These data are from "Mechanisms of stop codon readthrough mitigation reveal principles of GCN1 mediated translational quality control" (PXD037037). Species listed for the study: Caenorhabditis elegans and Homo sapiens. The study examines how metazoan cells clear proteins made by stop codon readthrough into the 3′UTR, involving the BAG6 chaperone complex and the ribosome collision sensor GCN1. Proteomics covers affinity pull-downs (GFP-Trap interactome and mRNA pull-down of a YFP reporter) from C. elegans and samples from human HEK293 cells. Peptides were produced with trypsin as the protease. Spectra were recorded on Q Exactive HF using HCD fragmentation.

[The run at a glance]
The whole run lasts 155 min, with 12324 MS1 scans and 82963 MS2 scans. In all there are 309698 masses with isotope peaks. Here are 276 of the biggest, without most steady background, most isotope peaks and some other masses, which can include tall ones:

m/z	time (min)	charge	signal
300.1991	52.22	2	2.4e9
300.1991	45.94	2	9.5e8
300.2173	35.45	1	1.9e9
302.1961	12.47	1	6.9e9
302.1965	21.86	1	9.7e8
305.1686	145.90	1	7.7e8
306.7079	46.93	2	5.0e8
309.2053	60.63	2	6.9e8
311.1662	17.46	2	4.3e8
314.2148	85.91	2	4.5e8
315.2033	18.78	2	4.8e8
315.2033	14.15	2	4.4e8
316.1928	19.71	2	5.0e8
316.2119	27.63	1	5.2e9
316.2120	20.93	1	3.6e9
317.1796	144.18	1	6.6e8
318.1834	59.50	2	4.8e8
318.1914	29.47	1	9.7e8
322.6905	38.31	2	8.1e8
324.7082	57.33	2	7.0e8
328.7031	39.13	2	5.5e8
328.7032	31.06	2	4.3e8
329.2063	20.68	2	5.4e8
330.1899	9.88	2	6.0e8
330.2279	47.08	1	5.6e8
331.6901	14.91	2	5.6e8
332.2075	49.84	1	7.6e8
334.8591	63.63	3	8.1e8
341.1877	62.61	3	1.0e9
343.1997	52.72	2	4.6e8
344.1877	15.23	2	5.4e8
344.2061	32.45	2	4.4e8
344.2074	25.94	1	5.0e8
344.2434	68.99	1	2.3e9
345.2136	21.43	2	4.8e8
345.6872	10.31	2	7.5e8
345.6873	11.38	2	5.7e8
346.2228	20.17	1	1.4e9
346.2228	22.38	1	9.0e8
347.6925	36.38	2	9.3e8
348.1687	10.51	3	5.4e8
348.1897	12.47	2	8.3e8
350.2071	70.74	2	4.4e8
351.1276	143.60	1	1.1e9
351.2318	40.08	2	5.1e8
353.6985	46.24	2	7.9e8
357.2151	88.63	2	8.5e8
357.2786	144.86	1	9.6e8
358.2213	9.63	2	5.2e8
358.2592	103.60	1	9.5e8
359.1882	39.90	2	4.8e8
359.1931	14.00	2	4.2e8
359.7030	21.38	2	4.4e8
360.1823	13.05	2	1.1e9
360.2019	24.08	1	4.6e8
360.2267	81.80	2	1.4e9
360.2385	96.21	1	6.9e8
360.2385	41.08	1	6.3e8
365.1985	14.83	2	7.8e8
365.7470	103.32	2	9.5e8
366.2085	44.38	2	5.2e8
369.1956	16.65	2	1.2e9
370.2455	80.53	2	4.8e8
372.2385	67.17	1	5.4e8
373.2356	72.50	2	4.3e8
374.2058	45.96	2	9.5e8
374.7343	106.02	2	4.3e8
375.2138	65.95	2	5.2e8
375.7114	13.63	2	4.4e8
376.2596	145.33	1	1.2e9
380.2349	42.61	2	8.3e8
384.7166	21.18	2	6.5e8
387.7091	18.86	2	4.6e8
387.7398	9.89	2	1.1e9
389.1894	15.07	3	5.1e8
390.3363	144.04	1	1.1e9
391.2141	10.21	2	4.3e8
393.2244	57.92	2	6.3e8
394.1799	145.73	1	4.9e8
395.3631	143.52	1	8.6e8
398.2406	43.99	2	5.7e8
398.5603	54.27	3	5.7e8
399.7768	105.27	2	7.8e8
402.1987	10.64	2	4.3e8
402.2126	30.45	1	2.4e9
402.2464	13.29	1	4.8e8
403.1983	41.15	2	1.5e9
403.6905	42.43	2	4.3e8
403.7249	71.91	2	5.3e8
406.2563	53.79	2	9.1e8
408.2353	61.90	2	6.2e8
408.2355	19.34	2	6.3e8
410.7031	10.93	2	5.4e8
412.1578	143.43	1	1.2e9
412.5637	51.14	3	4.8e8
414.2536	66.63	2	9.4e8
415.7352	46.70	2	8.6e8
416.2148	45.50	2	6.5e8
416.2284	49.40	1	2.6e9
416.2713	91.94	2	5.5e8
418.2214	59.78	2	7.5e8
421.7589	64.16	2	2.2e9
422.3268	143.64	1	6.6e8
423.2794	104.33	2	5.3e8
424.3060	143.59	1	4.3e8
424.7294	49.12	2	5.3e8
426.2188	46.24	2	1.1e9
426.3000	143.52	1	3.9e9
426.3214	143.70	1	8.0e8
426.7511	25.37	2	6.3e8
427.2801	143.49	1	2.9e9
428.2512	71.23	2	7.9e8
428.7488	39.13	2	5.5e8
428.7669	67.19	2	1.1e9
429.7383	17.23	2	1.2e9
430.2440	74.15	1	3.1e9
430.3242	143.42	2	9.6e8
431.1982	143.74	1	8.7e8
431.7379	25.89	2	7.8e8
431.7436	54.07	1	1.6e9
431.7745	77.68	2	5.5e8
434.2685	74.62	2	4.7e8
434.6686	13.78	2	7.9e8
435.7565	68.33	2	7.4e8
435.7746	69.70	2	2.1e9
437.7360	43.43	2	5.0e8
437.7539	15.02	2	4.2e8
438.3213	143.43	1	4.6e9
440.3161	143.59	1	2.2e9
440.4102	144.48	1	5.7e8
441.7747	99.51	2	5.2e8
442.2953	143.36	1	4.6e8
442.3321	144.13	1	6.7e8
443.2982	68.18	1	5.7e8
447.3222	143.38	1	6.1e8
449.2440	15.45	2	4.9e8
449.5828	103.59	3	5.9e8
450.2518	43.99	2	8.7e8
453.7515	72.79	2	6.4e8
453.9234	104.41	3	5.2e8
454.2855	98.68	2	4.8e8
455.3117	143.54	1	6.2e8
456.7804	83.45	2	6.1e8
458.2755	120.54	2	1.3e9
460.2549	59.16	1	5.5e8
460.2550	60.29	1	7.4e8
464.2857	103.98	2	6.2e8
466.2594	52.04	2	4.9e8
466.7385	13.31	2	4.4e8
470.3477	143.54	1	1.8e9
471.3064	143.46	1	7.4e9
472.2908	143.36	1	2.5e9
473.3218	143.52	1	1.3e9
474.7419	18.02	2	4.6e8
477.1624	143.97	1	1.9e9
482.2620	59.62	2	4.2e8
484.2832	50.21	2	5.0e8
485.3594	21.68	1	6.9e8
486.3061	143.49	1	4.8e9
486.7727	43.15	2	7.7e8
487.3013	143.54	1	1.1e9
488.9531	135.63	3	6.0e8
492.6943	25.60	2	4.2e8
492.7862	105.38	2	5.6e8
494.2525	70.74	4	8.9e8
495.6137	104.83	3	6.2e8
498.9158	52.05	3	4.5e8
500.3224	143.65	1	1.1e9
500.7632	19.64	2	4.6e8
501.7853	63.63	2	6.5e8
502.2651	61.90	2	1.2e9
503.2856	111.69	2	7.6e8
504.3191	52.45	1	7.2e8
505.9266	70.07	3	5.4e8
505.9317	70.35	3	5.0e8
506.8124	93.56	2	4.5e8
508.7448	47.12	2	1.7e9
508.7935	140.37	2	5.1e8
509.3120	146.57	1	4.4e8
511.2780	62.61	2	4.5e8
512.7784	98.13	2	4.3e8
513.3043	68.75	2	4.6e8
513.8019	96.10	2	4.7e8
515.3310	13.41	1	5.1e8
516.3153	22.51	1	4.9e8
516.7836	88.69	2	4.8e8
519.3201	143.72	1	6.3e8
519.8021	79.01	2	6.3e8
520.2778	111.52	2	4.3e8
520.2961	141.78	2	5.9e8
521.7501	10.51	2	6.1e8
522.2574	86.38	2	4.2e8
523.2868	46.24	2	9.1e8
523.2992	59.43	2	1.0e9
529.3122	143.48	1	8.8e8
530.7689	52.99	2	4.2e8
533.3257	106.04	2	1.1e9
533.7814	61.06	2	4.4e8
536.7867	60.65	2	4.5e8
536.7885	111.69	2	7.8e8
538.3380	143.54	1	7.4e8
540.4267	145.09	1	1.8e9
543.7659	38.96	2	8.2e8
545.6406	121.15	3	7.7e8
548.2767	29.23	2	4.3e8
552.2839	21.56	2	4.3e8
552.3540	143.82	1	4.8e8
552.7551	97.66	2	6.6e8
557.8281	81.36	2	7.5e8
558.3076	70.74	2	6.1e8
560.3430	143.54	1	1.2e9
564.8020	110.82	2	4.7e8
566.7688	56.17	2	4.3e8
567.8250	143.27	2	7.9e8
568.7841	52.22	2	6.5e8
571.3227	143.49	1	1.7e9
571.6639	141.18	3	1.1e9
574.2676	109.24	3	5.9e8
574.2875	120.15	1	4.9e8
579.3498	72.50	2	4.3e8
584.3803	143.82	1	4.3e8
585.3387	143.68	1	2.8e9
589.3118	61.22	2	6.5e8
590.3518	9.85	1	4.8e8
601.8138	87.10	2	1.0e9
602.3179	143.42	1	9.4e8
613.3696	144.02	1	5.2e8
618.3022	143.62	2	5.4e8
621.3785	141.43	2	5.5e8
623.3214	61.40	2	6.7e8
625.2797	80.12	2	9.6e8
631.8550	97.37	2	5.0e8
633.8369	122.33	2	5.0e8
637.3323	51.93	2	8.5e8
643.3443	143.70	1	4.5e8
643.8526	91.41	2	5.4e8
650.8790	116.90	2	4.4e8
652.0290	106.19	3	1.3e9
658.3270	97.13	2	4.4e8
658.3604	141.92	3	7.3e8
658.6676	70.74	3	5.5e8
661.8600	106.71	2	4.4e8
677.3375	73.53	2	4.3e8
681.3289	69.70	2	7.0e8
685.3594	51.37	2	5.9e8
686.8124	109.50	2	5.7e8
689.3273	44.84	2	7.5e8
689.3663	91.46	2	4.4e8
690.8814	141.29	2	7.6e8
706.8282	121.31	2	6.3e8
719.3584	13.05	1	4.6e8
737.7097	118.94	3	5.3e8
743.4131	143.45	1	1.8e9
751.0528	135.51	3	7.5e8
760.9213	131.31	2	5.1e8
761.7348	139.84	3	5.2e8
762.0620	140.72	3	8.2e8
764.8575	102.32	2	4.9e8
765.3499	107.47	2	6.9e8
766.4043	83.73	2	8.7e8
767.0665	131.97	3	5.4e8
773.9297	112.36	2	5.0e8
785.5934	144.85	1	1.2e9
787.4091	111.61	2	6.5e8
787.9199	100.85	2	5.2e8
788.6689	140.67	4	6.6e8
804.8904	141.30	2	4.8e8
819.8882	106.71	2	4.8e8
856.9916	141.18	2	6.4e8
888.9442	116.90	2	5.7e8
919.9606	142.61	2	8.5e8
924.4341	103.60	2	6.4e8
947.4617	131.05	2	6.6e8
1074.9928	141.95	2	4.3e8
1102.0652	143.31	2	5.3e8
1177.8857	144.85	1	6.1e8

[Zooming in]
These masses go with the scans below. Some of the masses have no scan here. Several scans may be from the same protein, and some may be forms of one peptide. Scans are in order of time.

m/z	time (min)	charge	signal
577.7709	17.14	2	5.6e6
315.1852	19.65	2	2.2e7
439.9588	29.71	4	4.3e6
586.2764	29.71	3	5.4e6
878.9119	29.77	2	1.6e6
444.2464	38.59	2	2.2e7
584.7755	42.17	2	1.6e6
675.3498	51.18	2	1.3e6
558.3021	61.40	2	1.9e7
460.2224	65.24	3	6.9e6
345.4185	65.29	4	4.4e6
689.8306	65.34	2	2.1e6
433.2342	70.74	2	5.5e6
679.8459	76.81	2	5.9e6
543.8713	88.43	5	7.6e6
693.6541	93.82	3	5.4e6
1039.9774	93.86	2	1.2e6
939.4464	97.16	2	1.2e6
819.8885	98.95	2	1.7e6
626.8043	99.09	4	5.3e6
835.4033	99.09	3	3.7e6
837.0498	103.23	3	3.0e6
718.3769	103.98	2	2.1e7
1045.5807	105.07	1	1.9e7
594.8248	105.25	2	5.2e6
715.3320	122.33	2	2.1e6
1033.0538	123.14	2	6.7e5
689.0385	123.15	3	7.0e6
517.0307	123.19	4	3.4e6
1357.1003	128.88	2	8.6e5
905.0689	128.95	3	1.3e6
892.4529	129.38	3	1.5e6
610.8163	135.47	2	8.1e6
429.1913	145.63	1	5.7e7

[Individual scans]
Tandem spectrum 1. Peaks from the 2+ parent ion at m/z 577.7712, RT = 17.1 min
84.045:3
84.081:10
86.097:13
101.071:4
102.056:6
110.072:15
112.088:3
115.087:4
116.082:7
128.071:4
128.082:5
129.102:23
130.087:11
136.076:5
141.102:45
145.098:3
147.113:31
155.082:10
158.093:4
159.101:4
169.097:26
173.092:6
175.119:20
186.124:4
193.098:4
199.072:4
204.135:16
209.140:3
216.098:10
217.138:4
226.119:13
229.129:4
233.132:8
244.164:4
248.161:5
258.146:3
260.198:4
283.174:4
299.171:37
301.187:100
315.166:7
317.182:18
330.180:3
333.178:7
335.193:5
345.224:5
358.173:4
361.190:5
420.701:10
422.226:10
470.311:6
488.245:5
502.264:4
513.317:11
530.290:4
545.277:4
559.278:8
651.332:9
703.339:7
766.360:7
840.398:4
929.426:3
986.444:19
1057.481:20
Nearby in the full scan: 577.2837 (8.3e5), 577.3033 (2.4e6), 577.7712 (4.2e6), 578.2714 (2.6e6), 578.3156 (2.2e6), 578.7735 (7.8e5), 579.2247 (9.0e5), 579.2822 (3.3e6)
Candidate sequences:
#1 PAGYDTQSSTK [99%]
Source protein: ABC transporter ced-7 (ced-7, P34358)
Labelled peaks: [(147.113, "y1"), (248.161, "y2"), (335.193, "y3"), (422.226, "y4"), (651.332, "y6"), (766.360, "y7"), (929.426, "y8"), (986.444, "y9"), (1057.481, "y10"), (169.097, "b2"), (226.119, "b3"), (129.102, "y1-H2O"), (130.087, "y1-NH3"), (317.182, "y3-H2O"), (141.102, "a2"), (84.045, "imm. Q-NH3"), (84.081, "imm. K-NH3"), (101.071, "imm. Q"), (136.076, "imm. Y")]

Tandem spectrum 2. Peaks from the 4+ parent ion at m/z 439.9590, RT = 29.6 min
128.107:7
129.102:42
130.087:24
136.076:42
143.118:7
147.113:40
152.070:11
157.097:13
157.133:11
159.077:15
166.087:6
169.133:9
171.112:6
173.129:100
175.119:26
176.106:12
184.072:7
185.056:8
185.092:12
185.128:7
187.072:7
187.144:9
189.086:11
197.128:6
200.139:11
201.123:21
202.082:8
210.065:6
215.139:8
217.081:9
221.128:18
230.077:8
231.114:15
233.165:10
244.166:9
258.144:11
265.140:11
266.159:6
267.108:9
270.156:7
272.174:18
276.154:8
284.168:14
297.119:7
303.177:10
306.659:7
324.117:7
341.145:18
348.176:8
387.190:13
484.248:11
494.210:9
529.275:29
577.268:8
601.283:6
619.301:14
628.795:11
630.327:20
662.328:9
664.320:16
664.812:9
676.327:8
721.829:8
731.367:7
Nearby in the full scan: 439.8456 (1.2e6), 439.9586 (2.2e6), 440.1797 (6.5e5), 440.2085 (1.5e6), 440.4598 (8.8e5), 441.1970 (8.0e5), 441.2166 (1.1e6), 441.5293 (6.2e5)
Candidate sequences:
#1 SLNDANDRLSEHEEK [90%]
Source protein: Myosin-1 (myo-1, P02567)
Labelled peaks: [(147.113, "y1"), (276.154, "y2"), (628.795, "y10++"), (664.320, "y11++"), (721.829, "y12++"), (201.123, "b2"), (129.102, "y1-H2O"), (130.087, "y1-NH3"), (258.144, "y2-H2O"), (387.190, "y3-H2O"), (173.129, "a2")]

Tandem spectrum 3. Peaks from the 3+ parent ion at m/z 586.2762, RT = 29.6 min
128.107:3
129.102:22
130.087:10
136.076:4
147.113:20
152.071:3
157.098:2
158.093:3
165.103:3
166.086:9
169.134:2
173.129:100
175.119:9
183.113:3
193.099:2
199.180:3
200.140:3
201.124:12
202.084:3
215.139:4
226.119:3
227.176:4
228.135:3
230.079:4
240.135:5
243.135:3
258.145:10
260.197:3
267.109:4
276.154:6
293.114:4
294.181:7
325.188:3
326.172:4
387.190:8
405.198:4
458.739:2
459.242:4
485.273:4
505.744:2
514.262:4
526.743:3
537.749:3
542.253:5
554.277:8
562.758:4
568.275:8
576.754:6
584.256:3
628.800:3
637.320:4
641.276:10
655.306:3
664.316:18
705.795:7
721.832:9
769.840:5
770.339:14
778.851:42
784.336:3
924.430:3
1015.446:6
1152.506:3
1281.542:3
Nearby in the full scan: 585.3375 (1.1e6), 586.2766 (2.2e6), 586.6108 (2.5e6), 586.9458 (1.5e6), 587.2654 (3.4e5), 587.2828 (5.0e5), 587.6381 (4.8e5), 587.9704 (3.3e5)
The same neutral mass as scan 2, at another charge and at about the same time. Recurring here: that scan's b2, y1, y2, y10++, y11++ and y12++.
Candidate sequences:
#1 SLNDANDRLSEHEEK [99%]
Source protein: Myosin-1 (myo-1, P02567)
Labelled peaks: [(147.113, "y1"), (276.154, "y2"), (405.198, "y3"), (542.253, "y4"), (514.262, "y8++"), (628.800, "y10++"), (664.316, "y11++"), (721.832, "y12++"), (778.851, "y13++"), (201.124, "b2"), (129.102, "y1-H2O"), (130.087, "y1-NH3"), (258.145, "y2-H2O"), (387.190, "y3-H2O"), (505.744, "y8-NH3++"), (655.306, "y11-H2O++"), (769.840, "y13-H2O++"), (770.339, "y13-NH3++"), (183.113, "b2-H2O"), (173.129, "a2"), (200.140, "internal-LN-CO"), (202.084, "internal-ND-CO"), (228.135, "internal-LN"), (230.079, "internal-ND"), (267.109, "internal-EH")]

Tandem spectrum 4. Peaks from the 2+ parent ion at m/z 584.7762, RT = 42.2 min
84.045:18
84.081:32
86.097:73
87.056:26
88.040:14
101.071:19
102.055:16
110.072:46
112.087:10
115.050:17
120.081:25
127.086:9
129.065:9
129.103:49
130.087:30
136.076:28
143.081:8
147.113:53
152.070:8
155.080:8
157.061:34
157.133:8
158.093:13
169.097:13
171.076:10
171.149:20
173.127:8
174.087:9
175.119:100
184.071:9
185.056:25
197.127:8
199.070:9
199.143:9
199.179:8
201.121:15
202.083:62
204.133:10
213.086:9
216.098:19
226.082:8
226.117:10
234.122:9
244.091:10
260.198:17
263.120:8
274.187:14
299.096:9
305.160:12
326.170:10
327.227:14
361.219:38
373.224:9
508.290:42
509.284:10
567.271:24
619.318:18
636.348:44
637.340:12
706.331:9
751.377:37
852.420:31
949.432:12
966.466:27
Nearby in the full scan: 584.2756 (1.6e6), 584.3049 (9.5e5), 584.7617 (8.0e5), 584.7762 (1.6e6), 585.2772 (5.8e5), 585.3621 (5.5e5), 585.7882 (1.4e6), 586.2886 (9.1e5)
Candidate sequences:
#1 SNNTDQFSVR at M+1 [99%]
Source protein: ABC transporter ced-7 (ced-7, P34358)
Labelled peaks: [(175.119, "y1"), (274.187, "y2"), (361.219, "y3"), (508.290, "y4"), (636.348, "y5"), (751.377, "y6"), (852.420, "y7"), (966.466, "y8"), (202.083, "b2"), (158.093, "y1-NH3"), (619.318, "y5-NH3"), (949.432, "y8-NH3"), (184.071, "b2-H2O"), (185.056, "b2-NH3"), (299.096, "b3-NH3"), (174.087, "a2"), (84.045, "imm. Q-NH3"), (87.056, "imm. N"), (88.040, "imm. D"), (101.071, "imm. Q"), (112.087, "imm. R-NH3"), (120.081, "imm. F")]

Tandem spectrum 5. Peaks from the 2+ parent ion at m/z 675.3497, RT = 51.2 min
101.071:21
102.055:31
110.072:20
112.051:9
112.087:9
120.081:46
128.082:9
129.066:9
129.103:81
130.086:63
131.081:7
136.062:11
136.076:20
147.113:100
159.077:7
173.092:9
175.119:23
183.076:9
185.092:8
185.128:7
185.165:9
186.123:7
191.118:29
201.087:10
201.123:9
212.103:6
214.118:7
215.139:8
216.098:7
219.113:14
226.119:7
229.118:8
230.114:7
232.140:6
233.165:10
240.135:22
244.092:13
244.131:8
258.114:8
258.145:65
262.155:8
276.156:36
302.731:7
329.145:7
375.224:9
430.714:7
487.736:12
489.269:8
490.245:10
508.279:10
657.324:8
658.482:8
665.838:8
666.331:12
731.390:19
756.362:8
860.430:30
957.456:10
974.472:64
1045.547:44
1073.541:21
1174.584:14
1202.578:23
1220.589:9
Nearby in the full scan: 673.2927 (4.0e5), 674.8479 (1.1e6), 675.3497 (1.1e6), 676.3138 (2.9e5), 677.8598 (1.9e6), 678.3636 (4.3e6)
Candidate sequences:
#1 AFDRLQENVEK at M+1 [99%]
Source protein: Myosin-1 (myo-1, P02567)
Labelled peaks: [(147.113, "y1"), (276.156, "y2"), (375.224, "y3"), (489.269, "y4"), (508.279, "y8++"), (219.113, "b2"), (490.245, "b4"), (731.390, "b6"), (860.430, "b7"), (430.714, "b7++"), (974.472, "b8"), (487.736, "b8++"), (1073.541, "b9"), (1202.578, "b10"), (129.103, "y1-H2O"), (130.086, "y1-NH3"), (258.145, "y2-H2O"), (957.456, "b8-NH3"), (191.118, "a2"), (1045.547, "a9"), (1174.584, "a10"), (665.838, "precursor-H2O++"), (666.331, "precursor-NH3++"), (186.123, "internal-NV-CO"), (201.123, "internal-VE-CO"), (214.118, "internal-NV"), (216.098, "internal-EN-CO"), (229.118, "internal-VE"), (244.092, "internal-EN"), (101.071, "imm. Q"), (102.055, "imm. E"), (112.087, "imm. R-NH3"), (120.081, "imm. F")]

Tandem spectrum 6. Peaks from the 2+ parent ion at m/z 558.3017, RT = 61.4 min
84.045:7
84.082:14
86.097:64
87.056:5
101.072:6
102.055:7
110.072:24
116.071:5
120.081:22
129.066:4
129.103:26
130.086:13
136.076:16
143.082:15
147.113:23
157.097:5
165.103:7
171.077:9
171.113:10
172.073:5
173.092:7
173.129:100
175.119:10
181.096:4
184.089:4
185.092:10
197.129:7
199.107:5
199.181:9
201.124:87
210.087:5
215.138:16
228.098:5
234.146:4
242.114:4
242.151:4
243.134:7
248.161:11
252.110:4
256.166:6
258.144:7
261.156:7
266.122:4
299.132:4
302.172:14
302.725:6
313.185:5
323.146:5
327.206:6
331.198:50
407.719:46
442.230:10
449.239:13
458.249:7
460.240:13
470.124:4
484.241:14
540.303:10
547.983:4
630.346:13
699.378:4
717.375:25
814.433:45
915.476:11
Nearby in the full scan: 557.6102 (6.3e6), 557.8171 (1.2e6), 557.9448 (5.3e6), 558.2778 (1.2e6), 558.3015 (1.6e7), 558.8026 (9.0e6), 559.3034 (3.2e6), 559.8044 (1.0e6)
Candidate sequences:
#1 SLTPSGIEPSK [99%]
Source protein: ABC transporter ced-7 (ced-7, P34358)
Labelled peaks: [(147.113, "y1"), (234.146, "y2"), (331.198, "y3"), (460.240, "y4"), (630.346, "y6"), (717.375, "y7"), (814.433, "y8"), (407.719, "y8++"), (915.476, "y9"), (458.249, "y9++"), (201.124, "b2"), (302.172, "b3"), (129.103, "y1-H2O"), (130.086, "y1-NH3"), (313.185, "y3-H2O"), (442.230, "y4-H2O"), (449.239, "y9-H2O++"), (173.129, "a2"), (157.097, "internal-PS-CO"), (171.113, "internal-GI"), (181.096, "internal-TP-H2O"), (185.092, "internal-PS"), (197.129, "internal-LT-H2O"), (199.107, "internal-TP"), (215.138, "internal-LT"), (242.114, "internal-PSG"), (243.134, "internal-IE"), (258.144, "internal-SGI"), (484.241, "internal-PSGIE"), (84.045, "imm. E-H2O"), (84.082, "imm. K-NH3"), (86.097, "imm. L/I"), (102.055, "imm. E")]

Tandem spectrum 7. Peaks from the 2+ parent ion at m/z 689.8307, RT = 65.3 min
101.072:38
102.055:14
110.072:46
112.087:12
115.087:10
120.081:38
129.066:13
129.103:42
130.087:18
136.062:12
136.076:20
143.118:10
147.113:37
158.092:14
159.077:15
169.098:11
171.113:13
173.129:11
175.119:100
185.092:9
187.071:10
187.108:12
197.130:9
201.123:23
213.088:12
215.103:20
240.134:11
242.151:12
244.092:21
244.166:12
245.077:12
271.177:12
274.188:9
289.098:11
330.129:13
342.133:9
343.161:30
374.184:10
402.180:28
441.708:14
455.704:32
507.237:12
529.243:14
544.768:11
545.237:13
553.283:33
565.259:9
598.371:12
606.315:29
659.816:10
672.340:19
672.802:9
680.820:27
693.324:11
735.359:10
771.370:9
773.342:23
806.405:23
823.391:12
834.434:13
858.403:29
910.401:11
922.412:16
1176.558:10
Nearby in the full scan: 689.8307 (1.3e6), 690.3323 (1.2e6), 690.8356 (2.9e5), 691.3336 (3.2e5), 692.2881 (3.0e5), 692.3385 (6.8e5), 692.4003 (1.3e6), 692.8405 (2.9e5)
Candidate sequences:
#1 ASDRDVEHFFR [99%]
Source protein: Probable splicing factor, arginine/serine-rich 2 (rsp-2, Q23120)
Labelled peaks: [(175.119, "y1"), (606.315, "y4"), (735.359, "y5"), (834.434, "y6"), (553.283, "y8++"), (159.077, "b2"), (545.237, "b5"), (773.342, "b7"), (910.401, "b8"), (455.704, "b8++"), (529.243, "b9++"), (158.092, "y1-NH3"), (544.768, "y8-NH3++"), (680.820, "precursor-H2O++"), (102.055, "imm. E"), (110.072, "imm. H"), (112.087, "imm. R-NH3"), (120.081, "imm. F")]

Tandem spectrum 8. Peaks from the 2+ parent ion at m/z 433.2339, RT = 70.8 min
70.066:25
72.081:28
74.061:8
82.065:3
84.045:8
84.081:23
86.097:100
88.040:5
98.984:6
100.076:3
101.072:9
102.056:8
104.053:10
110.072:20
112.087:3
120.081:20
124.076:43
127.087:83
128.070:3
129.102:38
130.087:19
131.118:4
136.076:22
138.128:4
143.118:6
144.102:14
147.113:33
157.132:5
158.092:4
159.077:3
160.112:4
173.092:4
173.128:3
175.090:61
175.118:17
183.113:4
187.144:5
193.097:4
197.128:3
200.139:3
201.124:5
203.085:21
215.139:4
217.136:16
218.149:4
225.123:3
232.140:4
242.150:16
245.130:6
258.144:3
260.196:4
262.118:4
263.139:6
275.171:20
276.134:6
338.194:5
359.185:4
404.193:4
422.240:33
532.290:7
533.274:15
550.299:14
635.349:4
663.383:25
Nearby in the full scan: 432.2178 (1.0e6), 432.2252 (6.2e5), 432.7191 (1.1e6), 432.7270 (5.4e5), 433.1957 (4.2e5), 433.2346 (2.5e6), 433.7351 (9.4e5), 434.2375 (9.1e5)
Candidate sequences:
#1 AMIQFGAK [99%]
Source protein: Myosin-1 (myo-1, P02567)
Labelled peaks: [(147.113, "y1"), (218.149, "y2"), (275.171, "y3"), (422.240, "y4"), (550.299, "y5"), (663.383, "y6"), (203.085, "b2"), (129.102, "y1-H2O"), (130.087, "y1-NH3"), (200.139, "y2-H2O"), (201.124, "y2-NH3"), (258.144, "y3-NH3"), (533.274, "y5-NH3"), (175.090, "a2"), (217.136, "internal-MI-CO"), (242.150, "internal-IQ"), (245.130, "internal-MI"), (276.134, "internal-QF"), (404.193, "internal-QFGA"), (84.045, "imm. Q-NH3"), (84.081, "imm. K-NH3"), (86.097, "imm. L/I"), (101.072, "imm. Q"), (104.053, "imm. M"), (120.081, "imm. F")]

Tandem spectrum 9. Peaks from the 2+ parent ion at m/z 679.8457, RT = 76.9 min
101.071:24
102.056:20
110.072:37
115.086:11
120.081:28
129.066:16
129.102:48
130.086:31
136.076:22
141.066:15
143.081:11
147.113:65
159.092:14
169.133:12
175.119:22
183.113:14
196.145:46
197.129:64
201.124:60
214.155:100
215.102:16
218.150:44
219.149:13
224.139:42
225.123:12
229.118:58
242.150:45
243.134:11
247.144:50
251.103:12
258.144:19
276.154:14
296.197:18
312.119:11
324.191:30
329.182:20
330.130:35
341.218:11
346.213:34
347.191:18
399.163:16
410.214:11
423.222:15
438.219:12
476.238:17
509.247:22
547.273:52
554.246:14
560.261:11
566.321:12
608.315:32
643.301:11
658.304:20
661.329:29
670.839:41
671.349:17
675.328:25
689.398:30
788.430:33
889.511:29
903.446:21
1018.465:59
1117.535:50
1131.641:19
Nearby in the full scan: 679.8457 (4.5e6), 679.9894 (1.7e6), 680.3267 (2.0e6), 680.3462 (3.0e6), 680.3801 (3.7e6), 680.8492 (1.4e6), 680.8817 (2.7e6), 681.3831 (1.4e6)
Candidate sequences:
#1 QLVDDLQAEEAK [99%]
Source protein: Myosin-1 (myo-1, P02567)
Labelled peaks: [(147.113, "y1"), (218.150, "y2"), (347.191, "y3"), (476.238, "y4"), (547.273, "y5"), (675.328, "y6"), (788.430, "y7"), (903.446, "y8"), (1018.465, "y9"), (1117.535, "y10"), (242.150, "b2"), (341.218, "b3"), (129.102, "y1-H2O"), (130.086, "y1-NH3"), (201.124, "y2-NH3"), (329.182, "y3-H2O"), (658.304, "y6-NH3"), (224.139, "b2-H2O"), (225.123, "b2-NH3"), (324.191, "b3-NH3"), (554.246, "b5-NH3"), (101.071, "a1"), (214.155, "a2"), (670.839, "precursor-H2O++"), (215.102, "internal-VD"), (229.118, "internal-DL"), (330.130, "internal-VDD"), (102.056, "imm. E")]

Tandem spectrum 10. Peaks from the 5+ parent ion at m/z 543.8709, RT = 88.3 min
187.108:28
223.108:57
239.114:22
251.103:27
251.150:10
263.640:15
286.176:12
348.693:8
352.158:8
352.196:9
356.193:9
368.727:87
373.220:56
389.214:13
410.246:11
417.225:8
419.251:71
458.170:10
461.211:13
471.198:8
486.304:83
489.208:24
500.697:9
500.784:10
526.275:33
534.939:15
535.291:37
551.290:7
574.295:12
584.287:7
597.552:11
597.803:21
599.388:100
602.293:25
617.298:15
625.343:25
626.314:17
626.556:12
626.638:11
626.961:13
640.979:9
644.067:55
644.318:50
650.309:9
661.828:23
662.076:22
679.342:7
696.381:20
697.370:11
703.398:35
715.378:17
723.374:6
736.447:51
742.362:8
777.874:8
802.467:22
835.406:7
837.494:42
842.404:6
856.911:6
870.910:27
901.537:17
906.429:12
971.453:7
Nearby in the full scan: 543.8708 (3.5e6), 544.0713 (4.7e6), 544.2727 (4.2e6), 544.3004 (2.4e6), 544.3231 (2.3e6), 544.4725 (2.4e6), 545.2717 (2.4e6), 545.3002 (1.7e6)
Candidate sequences:
#1 AAADADRLAEEVRQEQEHAVHVDR [90%]
Source protein: Myosin-1 (myo-1, P02567)
Labelled peaks: [(389.214, "y3"), (526.275, "y4"), (263.640, "y4++"), (625.343, "y5"), (696.381, "y6"), (348.693, "y6++"), (417.225, "y7++"), (534.939, "y13+++")]

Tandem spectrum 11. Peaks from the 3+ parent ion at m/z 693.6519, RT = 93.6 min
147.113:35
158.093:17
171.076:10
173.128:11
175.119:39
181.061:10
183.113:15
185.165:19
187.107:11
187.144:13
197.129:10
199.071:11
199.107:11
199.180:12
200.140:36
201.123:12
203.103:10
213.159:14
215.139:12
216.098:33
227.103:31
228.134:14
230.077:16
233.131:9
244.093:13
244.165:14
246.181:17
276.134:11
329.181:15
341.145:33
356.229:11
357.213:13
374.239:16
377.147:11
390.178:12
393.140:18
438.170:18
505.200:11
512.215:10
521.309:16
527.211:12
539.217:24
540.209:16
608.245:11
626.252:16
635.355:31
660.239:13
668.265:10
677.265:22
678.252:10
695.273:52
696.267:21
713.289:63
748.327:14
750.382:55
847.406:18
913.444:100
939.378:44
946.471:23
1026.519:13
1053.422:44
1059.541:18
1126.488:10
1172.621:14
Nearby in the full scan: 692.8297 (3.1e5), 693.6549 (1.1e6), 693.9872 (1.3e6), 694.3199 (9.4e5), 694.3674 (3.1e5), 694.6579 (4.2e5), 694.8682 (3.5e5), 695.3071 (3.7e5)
Candidate sequences:
#1 NADHTSSPENIYDNFQVK [99%]
Source protein: ABC transporter ced-7 (ced-7, P34358)
Labelled peaks: [(147.113, "y1"), (246.181, "y2"), (374.239, "y3"), (521.309, "y4"), (635.355, "y5"), (750.382, "y6"), (913.444, "y7"), (1026.519, "y8"), (438.170, "b4"), (539.217, "b5"), (626.252, "b6"), (713.289, "b7"), (939.378, "b9"), (1053.422, "b10"), (527.211, "b10++"), (356.229, "y3-H2O"), (357.213, "y3-NH3"), (608.245, "b6-H2O"), (695.273, "b7-H2O"), (696.267, "b7-NH3"), (158.093, "a2"), (199.107, "internal-PE-CO"), (200.140, "internal-NI-CO"), (216.098, "internal-EN-CO"), (227.103, "internal-PE"), (228.134, "internal-NI"), (230.077, "internal-DN"), (244.093, "internal-EN"), (276.134, "internal-FQ"), (341.145, "internal-PEN"), (377.147, "internal-DNF"), (390.178, "internal-NFQ"), (393.140, "internal-YDN"), (505.200, "internal-DNFQ"), (540.209, "internal-YDNF")]

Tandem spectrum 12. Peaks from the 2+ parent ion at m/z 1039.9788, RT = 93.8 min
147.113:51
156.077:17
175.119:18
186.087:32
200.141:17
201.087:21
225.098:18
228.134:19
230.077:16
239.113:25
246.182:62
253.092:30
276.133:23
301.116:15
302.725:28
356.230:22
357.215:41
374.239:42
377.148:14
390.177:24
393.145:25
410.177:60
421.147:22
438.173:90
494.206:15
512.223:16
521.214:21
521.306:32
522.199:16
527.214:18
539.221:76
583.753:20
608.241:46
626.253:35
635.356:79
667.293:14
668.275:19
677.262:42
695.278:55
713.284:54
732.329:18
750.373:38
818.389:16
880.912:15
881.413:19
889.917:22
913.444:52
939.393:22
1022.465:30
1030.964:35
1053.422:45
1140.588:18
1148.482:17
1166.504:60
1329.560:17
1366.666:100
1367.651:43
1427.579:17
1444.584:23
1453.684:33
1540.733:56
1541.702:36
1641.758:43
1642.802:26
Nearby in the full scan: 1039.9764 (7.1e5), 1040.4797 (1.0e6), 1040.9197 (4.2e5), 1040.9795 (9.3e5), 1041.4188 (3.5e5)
Same neutral mass as scan 11, in a different charge state and at about the same time. Shared peaks include scan 11's b10++, y1, y2, y3, y4, y5, y6 and y7.
Candidate sequences:
#1 NADHTSSPENIYDNFQVK [99%]
Source protein: ABC transporter ced-7 (ced-7, P34358)
Labelled peaks: [(147.113, "y1"), (246.182, "y2"), (374.239, "y3"), (521.306, "y4"), (635.356, "y5"), (750.373, "y6"), (913.444, "y7"), (1140.588, "y9"), (1366.666, "y11"), (1453.684, "y12"), (1540.733, "y13"), (1641.758, "y14"), (889.917, "y15++"), (186.087, "b2"), (301.116, "b3"), (438.173, "b4"), (539.221, "b5"), (626.253, "b6"), (713.284, "b7"), (939.393, "b9"), (1053.422, "b10"), (527.214, "b10++"), (1166.504, "b11"), (583.753, "b11++"), (1329.560, "b12"), (1444.584, "b13"), (356.230, "y3-H2O"), (357.215, "y3-NH3"), (880.912, "y15-H2O++"), (881.413, "y15-NH3++"), (421.147, "b4-NH3"), (521.214, "b5-H2O"), (522.199, "b5-NH3"), (608.241, "b6-H2O"), (695.278, "b7-H2O"), (1148.482, "b11-H2O"), (1427.579, "b13-NH3"), (410.177, "a4"), (1030.964, "precursor-H2O++"), (200.141, "internal-NI-CO"), (225.098, "internal-DH-CO"), (228.134, "internal-NI"), (230.077, "internal-DN"), (239.113, "internal-HT"), (253.092, "internal-DH"), (276.133, "internal-FQ"), (377.148, "internal-DNF"), (390.177, "internal-NFQ")]

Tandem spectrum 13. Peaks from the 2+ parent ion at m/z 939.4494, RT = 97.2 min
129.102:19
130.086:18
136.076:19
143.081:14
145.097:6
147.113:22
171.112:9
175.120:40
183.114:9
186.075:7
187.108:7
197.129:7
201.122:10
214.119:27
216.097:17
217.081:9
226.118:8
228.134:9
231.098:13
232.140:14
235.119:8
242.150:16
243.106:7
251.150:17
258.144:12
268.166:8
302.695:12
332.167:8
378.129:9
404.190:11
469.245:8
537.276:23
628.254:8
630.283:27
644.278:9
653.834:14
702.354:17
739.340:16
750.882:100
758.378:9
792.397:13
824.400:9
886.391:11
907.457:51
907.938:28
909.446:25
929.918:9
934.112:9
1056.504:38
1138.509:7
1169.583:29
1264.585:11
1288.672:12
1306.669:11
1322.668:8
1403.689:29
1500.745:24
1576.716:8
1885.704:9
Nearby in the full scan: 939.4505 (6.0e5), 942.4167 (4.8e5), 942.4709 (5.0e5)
Candidate sequences:
#1 TEM[+15.9949]PPHLFAVSDQAYR [99%]
Source protein: Myosin-1 (myo-1, P02567)
Labelled peaks: [(175.120, "y1"), (537.276, "y4"), (739.340, "y6"), (909.446, "y8"), (1056.504, "y9"), (1169.583, "y10"), (1306.669, "y11"), (653.834, "y11++"), (1403.689, "y12"), (702.354, "y12++"), (1500.745, "y13"), (750.882, "y13++"), (824.400, "y14++"), (231.098, "b2"), (378.129, "b3"), (792.397, "y14-CH4SO++"), (758.378, "b7-CH4SO"), (171.112, "internal-AV"), (187.108, "internal-VS"), (235.119, "internal-PH"), (251.150, "internal-HL"), (258.144, "internal-AVS"), (136.076, "imm. Y")]

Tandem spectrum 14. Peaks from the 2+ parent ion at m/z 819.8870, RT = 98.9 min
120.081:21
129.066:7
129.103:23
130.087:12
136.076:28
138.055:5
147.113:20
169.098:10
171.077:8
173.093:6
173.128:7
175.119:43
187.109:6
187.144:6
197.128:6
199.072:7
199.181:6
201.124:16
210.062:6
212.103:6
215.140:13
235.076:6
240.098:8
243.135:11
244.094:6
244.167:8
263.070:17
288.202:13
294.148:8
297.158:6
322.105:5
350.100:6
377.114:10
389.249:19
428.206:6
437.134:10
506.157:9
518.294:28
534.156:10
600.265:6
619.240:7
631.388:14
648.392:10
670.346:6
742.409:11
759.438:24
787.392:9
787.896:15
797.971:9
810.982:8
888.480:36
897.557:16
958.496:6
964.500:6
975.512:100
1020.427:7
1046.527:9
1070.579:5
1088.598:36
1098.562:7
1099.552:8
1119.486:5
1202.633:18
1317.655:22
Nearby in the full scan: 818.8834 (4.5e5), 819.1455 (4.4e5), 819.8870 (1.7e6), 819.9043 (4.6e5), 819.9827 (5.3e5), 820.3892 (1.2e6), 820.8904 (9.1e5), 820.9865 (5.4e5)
Candidate sequences:
#1 SSM[+15.9949]DNLSEQIETLR [99%]
Source protein: Myosin-1 (myo-1, P02567)
Labelled peaks: [(175.119, "y1"), (288.202, "y2"), (389.249, "y3"), (518.294, "y4"), (631.388, "y5"), (759.438, "y6"), (888.480, "y7"), (975.512, "y8"), (1088.598, "y9"), (1202.633, "y10"), (1317.655, "y11"), (322.105, "b3"), (437.134, "b4"), (742.409, "y6-NH3"), (958.496, "y8-NH3"), (1070.579, "y9-H2O"), (534.156, "b5-NH3"), (600.265, "b6-CH4SO"), (173.128, "internal-LS-CO"), (187.144, "internal-TL-CO"), (197.128, "internal-TL-H2O"), (201.124, "internal-LS"), (215.140, "internal-TL"), (235.076, "internal-SM[+15.9949]"), (243.135, "internal-IE"), (263.070, "internal-M[+15.9949]D"), (350.100, "internal-SM[+15.9949]D"), (377.114, "internal-M[+15.9949]DN")]

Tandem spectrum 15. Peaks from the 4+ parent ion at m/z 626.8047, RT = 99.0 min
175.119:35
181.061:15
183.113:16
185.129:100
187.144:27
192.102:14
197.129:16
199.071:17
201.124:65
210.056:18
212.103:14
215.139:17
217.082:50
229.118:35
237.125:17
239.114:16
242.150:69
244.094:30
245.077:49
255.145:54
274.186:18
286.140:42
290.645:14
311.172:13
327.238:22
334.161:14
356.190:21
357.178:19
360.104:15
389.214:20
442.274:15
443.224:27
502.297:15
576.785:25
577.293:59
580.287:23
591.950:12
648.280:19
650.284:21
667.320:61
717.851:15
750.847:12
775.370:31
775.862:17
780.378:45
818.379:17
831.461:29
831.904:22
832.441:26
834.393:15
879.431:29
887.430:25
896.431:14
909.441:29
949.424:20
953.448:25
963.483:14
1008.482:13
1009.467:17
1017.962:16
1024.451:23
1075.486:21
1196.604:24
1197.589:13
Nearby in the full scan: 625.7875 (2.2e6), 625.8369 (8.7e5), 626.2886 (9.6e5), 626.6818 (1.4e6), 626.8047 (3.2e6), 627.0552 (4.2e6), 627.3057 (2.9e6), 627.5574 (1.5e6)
Candidate sequences:
#1 LAGLDEDQLDTHSTVEISHSTHV [99%]
Source protein: ABC transporter ced-7 (ced-7, P34358)
Labelled peaks: [(255.145, "y2"), (356.190, "y3"), (443.224, "y4"), (580.287, "y5"), (290.645, "y5++"), (667.320, "y6"), (334.161, "y6++"), (909.441, "y8"), (1196.604, "y11"), (717.851, "y13++"), (775.370, "y14++"), (831.904, "y15++"), (953.448, "y17++"), (1017.962, "y18++"), (1075.486, "y19++"), (185.129, "b2"), (242.150, "b3"), (887.430, "y16-NH3++"), (1009.467, "y18-NH3++"), (286.140, "internal-GLD"), (357.178, "internal-DQL"), (360.104, "internal-DED")]

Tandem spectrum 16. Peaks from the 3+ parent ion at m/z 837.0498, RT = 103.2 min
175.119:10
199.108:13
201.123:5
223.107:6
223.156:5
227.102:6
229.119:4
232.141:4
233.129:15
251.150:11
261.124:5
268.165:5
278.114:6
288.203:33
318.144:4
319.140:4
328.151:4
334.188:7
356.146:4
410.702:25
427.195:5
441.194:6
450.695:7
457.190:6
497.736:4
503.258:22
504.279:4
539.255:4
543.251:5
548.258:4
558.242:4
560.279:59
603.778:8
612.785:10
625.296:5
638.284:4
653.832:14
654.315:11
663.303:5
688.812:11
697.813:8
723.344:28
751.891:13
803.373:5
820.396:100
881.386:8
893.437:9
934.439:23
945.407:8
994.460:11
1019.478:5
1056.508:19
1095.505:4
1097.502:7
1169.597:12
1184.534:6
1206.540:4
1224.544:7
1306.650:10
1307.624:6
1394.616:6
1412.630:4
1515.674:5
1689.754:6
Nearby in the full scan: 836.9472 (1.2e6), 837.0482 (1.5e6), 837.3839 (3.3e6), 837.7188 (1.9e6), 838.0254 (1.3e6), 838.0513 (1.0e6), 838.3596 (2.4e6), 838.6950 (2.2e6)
Candidate sequences:
#1 TPEETWHLTETSYNPYGPSSGR [99%]
Source protein: ABC transporter ced-7 (ced-7, P34358)
Labelled peaks: [(175.119, "y1"), (232.141, "y2"), (503.258, "y5"), (560.279, "y6"), (723.344, "y7"), (820.396, "y8"), (410.702, "y8++"), (934.439, "y9"), (1097.502, "y10"), (1184.534, "y11"), (1515.674, "y14"), (199.108, "b2"), (328.151, "b3"), (457.190, "b4"), (558.242, "b5"), (881.386, "b7"), (441.194, "b7++"), (994.460, "b8"), (497.736, "b8++"), (1095.505, "b9"), (548.258, "b9++"), (1224.544, "b10"), (612.785, "b10++"), (663.303, "b11++"), (1412.630, "b12"), (1689.754, "b14"), (543.251, "y6-NH3"), (803.373, "y8-NH3"), (539.255, "b9-H2O++"), (1206.540, "b10-H2O"), (603.778, "b10-H2O++"), (1394.616, "b12-H2O"), (697.813, "b12-H2O++"), (223.156, "internal-HL-CO"), (227.102, "internal-PE"), (233.129, "internal-PY-CO"), (251.150, "internal-HL"), (261.124, "internal-PY"), (278.114, "internal-YN"), (318.144, "internal-PYG"), (356.146, "internal-PEE")]

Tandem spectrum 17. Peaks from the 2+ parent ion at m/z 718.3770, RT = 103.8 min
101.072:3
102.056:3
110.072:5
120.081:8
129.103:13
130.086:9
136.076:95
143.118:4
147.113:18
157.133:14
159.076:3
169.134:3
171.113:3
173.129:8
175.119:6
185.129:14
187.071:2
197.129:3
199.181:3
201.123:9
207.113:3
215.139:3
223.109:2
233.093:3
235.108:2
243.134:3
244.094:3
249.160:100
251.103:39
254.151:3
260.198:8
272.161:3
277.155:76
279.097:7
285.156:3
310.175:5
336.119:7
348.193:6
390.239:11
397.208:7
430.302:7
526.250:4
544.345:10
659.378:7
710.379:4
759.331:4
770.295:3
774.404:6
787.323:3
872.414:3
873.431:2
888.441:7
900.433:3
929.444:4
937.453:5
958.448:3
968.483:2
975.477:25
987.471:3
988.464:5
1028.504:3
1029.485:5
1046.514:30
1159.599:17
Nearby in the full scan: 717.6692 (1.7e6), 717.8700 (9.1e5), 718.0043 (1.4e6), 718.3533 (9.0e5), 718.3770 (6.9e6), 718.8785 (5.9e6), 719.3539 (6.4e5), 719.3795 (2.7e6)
Candidate sequences:
#1 LYLASNDDNGLLK [99%]
Source protein: CUB_2 domain-containing protein (CELE_Y46D2A.2, Q9N4X1)
Labelled peaks: [(147.113, "y1"), (260.198, "y2"), (430.302, "y4"), (544.345, "y5"), (659.378, "y6"), (774.404, "y7"), (888.441, "y8"), (975.477, "y9"), (1046.514, "y10"), (1159.599, "y11"), (277.155, "b2"), (390.239, "b3"), (129.103, "y1-H2O"), (130.086, "y1-NH3"), (958.448, "y9-NH3"), (1028.504, "y10-H2O"), (1029.485, "y10-NH3"), (249.160, "a2"), (143.118, "internal-GL-CO"), (157.133, "internal-LA-CO"), (159.076, "internal-AS"), (171.113, "internal-GL"), (185.129, "internal-LA"), (254.151, "internal-LAS-H2O"), (272.161, "internal-LAS"), (285.156, "internal-NGL"), (348.193, "internal-YLA"), (136.076, "imm. Y")]
Looks chimeric with: DYGITREEQDAYAIESYK, charge 3, m/z 717.67; its peaks: b2 279.097, y2 310.175, b3 336.119, y3 397.208, y4 526.250, y7 873.431

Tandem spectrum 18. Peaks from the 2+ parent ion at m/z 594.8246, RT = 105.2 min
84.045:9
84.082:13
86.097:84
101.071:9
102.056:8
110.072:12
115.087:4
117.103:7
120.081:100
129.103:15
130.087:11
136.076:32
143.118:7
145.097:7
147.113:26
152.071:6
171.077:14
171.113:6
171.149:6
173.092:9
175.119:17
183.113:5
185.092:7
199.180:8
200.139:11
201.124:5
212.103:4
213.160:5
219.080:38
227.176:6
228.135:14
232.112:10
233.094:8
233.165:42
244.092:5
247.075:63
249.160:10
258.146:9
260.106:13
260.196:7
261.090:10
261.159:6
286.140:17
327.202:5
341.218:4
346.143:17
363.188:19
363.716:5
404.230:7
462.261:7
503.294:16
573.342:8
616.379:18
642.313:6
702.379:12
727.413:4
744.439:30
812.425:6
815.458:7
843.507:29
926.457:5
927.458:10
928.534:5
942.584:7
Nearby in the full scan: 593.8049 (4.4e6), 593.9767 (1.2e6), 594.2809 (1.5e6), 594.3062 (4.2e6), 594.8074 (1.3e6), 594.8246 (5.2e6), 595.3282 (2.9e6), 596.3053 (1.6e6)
Candidate sequences:
#1 DMVVQLVQTR [99%]
Source protein: ABC transporter ced-7 (ced-7, P34358)
Labelled peaks: [(175.119, "y1"), (404.230, "y3"), (503.294, "y4"), (616.379, "y5"), (744.439, "y6"), (843.507, "y7"), (247.075, "b2"), (346.143, "b3"), (727.413, "y6-NH3"), (363.716, "y6-H2O++"), (219.080, "a2"), (327.202, "internal-VVQ"), (341.218, "internal-VQL"), (84.045, "imm. Q-NH3"), (86.097, "imm. L/I"), (101.071, "imm. Q")]

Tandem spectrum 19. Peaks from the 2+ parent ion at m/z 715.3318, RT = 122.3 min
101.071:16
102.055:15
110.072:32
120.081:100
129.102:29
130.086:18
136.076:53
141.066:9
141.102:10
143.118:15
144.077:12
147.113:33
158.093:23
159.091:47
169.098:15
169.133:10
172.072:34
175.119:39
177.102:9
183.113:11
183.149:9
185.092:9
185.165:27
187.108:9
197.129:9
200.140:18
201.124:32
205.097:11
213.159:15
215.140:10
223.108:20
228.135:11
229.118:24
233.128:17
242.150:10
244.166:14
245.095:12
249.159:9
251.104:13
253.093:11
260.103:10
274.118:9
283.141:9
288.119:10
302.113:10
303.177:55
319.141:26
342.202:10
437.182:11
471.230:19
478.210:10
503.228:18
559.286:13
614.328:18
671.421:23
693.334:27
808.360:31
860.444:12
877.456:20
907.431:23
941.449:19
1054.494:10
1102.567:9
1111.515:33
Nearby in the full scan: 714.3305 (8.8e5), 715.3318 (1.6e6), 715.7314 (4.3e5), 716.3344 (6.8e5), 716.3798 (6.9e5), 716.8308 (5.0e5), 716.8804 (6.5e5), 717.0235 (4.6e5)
Candidate sequences:
#1 NGFGFVDFQDQR [99%]
Source protein: Probable splicing factor, arginine/serine-rich 2 (rsp-2, Q23120)
Labelled peaks: [(175.119, "y1"), (303.177, "y2"), (693.334, "y5"), (808.360, "y6"), (907.431, "y7"), (1054.494, "y8"), (1111.515, "y9"), (172.072, "b2"), (319.141, "b3"), (158.093, "y1-NH3"), (302.113, "b3-NH3"), (144.077, "a2"), (101.071, "imm. Q"), (120.081, "imm. F")]

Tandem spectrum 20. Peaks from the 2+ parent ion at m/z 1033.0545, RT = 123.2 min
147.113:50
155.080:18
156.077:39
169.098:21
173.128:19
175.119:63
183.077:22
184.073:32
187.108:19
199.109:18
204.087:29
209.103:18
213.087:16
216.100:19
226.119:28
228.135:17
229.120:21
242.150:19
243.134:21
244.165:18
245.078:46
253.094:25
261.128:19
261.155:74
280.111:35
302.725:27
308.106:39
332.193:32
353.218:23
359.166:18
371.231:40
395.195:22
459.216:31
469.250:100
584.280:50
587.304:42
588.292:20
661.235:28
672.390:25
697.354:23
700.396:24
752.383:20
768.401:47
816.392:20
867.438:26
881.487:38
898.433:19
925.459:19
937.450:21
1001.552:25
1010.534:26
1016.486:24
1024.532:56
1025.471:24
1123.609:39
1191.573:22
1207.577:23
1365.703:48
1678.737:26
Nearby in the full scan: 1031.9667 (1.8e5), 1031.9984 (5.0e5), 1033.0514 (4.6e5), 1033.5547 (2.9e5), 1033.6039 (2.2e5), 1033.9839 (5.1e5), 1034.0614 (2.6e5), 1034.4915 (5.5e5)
Candidate sequences:
#1 KLETDINQLEIALDHANK [99%]
Source protein: Myosin-1 (myo-1, P02567)
Labelled peaks: [(147.113, "y1"), (261.155, "y2"), (332.193, "y3"), (469.250, "y4"), (584.280, "y5"), (697.354, "y6"), (768.401, "y7"), (881.487, "y8"), (1010.534, "y9"), (1123.609, "y10"), (1365.703, "y12"), (371.231, "b3"), (587.304, "b5"), (700.396, "b6"), (353.218, "b3-H2O"), (925.459, "b8-NH3"), (672.390, "a6"), (1024.532, "precursor-NH3++"), (209.103, "internal-HA"), (228.135, "internal-IN"), (229.120, "internal-DI"), (242.150, "internal-QL"), (243.134, "internal-LE"), (253.094, "internal-DH")]

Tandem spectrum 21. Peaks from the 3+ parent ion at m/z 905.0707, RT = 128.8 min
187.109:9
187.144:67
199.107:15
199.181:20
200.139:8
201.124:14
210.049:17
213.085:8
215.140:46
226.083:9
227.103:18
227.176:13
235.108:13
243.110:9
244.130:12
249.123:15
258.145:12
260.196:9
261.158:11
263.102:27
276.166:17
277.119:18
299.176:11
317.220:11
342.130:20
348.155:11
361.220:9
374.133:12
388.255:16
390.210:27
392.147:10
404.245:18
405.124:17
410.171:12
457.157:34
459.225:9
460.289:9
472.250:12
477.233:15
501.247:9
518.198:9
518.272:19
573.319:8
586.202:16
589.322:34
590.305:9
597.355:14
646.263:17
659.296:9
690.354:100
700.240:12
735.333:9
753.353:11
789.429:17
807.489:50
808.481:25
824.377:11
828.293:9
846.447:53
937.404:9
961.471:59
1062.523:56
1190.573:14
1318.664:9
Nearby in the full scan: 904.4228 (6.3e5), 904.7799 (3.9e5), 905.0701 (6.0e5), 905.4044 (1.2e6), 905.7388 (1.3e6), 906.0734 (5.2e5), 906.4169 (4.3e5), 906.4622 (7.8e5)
Candidate sequences:
#1 TLFDFEAPEDDENQTDGVTAQNTR [99%]
Source protein: ABC transporter ced-7 (ced-7, P34358)
Labelled peaks: [(276.166, "y2"), (390.210, "y3"), (518.272, "y4"), (690.354, "y6"), (789.429, "y7"), (846.447, "y8"), (961.471, "y9"), (1062.523, "y10"), (1190.573, "y11"), (215.140, "b2"), (477.233, "b4"), (753.353, "b6"), (824.377, "b7"), (501.247, "y4-NH3"), (459.225, "b4-H2O"), (735.333, "b6-H2O"), (187.144, "a2"), (199.107, "internal-PE-CO"), (201.124, "internal-VT"), (227.103, "internal-PE"), (235.108, "internal-FD-CO"), (243.110, "internal-NQ"), (249.123, "internal-FE-CO"), (258.145, "internal-GVT"), (261.158, "internal-LF"), (263.102, "internal-FD"), (277.119, "internal-FE"), (342.130, "internal-PED"), (348.155, "internal-FEA"), (374.133, "internal-DFE-H2O"), (392.147, "internal-DFE"), (410.171, "internal-FDF"), (457.157, "internal-PEDD"), (586.202, "internal-PEDDE"), (700.240, "internal-PEDDEN")]

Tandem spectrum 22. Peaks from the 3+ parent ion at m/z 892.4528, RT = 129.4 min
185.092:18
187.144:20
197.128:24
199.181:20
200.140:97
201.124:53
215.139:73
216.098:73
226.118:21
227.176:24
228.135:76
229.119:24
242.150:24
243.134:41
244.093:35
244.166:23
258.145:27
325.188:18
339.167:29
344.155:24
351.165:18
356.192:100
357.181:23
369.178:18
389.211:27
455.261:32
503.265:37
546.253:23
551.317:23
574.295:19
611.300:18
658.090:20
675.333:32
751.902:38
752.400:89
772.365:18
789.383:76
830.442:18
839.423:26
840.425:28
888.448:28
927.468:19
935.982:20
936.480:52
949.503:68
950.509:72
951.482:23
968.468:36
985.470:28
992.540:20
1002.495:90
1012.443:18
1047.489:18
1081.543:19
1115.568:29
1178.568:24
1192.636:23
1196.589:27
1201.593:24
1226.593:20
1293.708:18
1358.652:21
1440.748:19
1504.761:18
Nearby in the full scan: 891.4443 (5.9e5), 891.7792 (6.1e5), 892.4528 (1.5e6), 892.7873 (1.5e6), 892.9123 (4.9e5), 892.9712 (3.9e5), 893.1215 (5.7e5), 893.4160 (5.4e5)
Candidate sequences:
#1 NIQVQTAGGSFTLDQINVNTANGNAK [90%]
Source protein: CUB_2 domain-containing protein (CELE_Y46D2A.2, Q9N4X1)
Labelled peaks: [(389.211, "y4"), (503.265, "y5"), (574.295, "y6"), (675.333, "y7"), (789.383, "y8"), (888.448, "y9"), (1002.495, "y10"), (1115.568, "y11"), (1358.652, "y13"), (228.135, "b2"), (356.192, "b3"), (455.261, "b4"), (201.124, "y2-NH3"), (772.365, "y8-NH3"), (985.470, "y10-NH3"), (1226.593, "y12-NH3"), (339.167, "b3-NH3"), (200.140, "a2"), (344.155, "internal-TANG")]

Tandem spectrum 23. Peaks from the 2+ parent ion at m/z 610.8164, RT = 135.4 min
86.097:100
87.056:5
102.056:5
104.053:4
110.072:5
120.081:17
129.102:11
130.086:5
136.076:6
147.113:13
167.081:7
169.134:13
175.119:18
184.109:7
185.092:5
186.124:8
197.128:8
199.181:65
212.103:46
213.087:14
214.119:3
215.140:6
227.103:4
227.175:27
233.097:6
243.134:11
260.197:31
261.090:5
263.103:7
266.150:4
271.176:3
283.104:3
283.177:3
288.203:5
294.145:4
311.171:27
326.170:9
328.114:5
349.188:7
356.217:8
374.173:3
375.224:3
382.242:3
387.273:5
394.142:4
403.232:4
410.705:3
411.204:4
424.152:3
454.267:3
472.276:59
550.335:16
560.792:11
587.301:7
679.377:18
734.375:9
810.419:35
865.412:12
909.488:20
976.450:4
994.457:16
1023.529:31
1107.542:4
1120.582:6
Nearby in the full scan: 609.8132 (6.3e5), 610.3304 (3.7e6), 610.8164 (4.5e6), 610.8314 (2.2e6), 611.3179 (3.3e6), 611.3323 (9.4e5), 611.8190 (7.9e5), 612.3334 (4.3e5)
Candidate sequences:
#1 ILEMFDPDLK [99%]
Source protein: CUB_2 domain-containing protein (CELE_Y46D2A.2, Q9N4X1)
Labelled peaks: [(147.113, "y1"), (260.197, "y2"), (375.224, "y3"), (472.276, "y4"), (587.301, "y5"), (734.375, "y6"), (865.412, "y7"), (994.457, "y8"), (1107.542, "y9"), (227.175, "b2"), (356.217, "b3"), (129.102, "y1-H2O"), (130.086, "y1-NH3"), (454.267, "y4-H2O"), (976.450, "y8-H2O"), (199.181, "a2"), (185.092, "internal-DP-CO"), (213.087, "internal-DP"), (215.140, "internal-LE-CO"), (233.097, "internal-EM-CO"), (243.134, "internal-LE"), (261.090, "internal-EM"), (263.103, "internal-FD"), (326.170, "internal-PDL"), (328.114, "internal-DPD"), (374.173, "internal-LEM"), (394.142, "internal-MFD"), (86.097, "imm. L/I"), (102.056, "imm. E"), (104.053, "imm. M"), (120.081, "imm. F")]
Looks chimeric with: VPNVMEYVIR, charge 2, m/z 610.33; its peaks: y1 175.119, b2 197.128, y2 288.203, b3 311.171, y3 387.273, y4 550.335, y5 679.377, y6 810.419, y7 909.488, y8 1023.529, y9 1120.582

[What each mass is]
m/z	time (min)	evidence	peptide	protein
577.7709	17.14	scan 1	PAGYDTQSSTK	ced-7
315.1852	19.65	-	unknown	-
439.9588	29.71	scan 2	SLNDANDRLSEHEEK	myo-1
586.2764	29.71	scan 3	SLNDANDRLSEHEEK	myo-1
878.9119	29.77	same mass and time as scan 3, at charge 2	SLNDANDRLSEHEEK	myo-1
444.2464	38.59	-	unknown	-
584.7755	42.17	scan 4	SNNTDQFSVR at M+1	ced-7
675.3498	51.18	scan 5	AFDRLQENVEK at M+1	myo-1
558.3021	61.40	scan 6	SLTPSGIEPSK	ced-7
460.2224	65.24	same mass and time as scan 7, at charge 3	ASDRDVEHFFR	rsp-2
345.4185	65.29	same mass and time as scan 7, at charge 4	ASDRDVEHFFR	rsp-2
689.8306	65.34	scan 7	ASDRDVEHFFR	rsp-2
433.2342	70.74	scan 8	AMIQFGAK	myo-1
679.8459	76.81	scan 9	QLVDDLQAEEAK	myo-1
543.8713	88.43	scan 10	AAADADRLAEEVRQEQEHAVHVDR	myo-1
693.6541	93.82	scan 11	NADHTSSPENIYDNFQVK	ced-7
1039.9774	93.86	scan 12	NADHTSSPENIYDNFQVK	ced-7
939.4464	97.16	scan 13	TEM[+15.9949]PPHLFAVSDQAYR	myo-1
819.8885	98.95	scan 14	SSM[+15.9949]DNLSEQIETLR	myo-1
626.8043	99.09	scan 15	LAGLDEDQLDTHSTVEISHSTHV	ced-7
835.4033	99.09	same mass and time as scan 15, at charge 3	LAGLDEDQLDTHSTVEISHSTHV	ced-7
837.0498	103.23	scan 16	TPEETWHLTETSYNPYGPSSGR	ced-7
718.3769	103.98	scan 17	LYLASNDDNGLLK	CUB_2 domain-containing protein (Q9N4X1)
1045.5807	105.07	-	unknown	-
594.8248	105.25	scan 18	DMVVQLVQTR	ced-7
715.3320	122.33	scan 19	NGFGFVDFQDQR	rsp-2
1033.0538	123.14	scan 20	KLETDINQLEIALDHANK	myo-1
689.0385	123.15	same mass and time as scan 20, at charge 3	KLETDINQLEIALDHANK	myo-1
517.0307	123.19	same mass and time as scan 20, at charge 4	KLETDINQLEIALDHANK	myo-1
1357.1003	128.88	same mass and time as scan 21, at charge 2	TLFDFEAPEDDENQTDGVTAQNTR	ced-7
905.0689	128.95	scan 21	TLFDFEAPEDDENQTDGVTAQNTR	ced-7
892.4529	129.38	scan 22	NIQVQTAGGSFTLDQINVNTANGNAK	CUB_2 domain-containing protein (Q9N4X1)
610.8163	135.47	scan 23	ILEMFDPDLK	CUB_2 domain-containing protein (Q9N4X1)
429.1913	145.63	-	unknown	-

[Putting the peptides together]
- Scans 1, 4, 6, 11, 12, 15, 16, 18 and 21: 8 peptides of ABC transporter ced-7 (ced-7, P34358). These scans cover residues 46-63, 179-200, 469-492, 907-917, 985-1005, 1611-1620 and 1682-1704 of its 1704 residues.
- Scans 2, 3, 5, 8, 9, 10, 13, 14 and 20: 8 peptides of Myosin-1 (myo-1, P02567). These scans cover residues 147-162, 925-939, 1012-1023, 1493-1506, 1624-1641, 1765-1788, 1810-1817 and 1867-1877 of its 1938 residues.
- Scans 7 and 19: 2 peptides of Probable splicing factor, arginine/serine-rich 2 (rsp-2, Q23120). These scans cover residues 13-23 and 35-46 of its 281 residues.
- Scans 17, 22 and 23: 3 peptides of CUB_2 domain-containing protein (CELE_Y46D2A.2, Q9N4X1). These scans cover residues 41-79 and 198-207 of its 391 residues.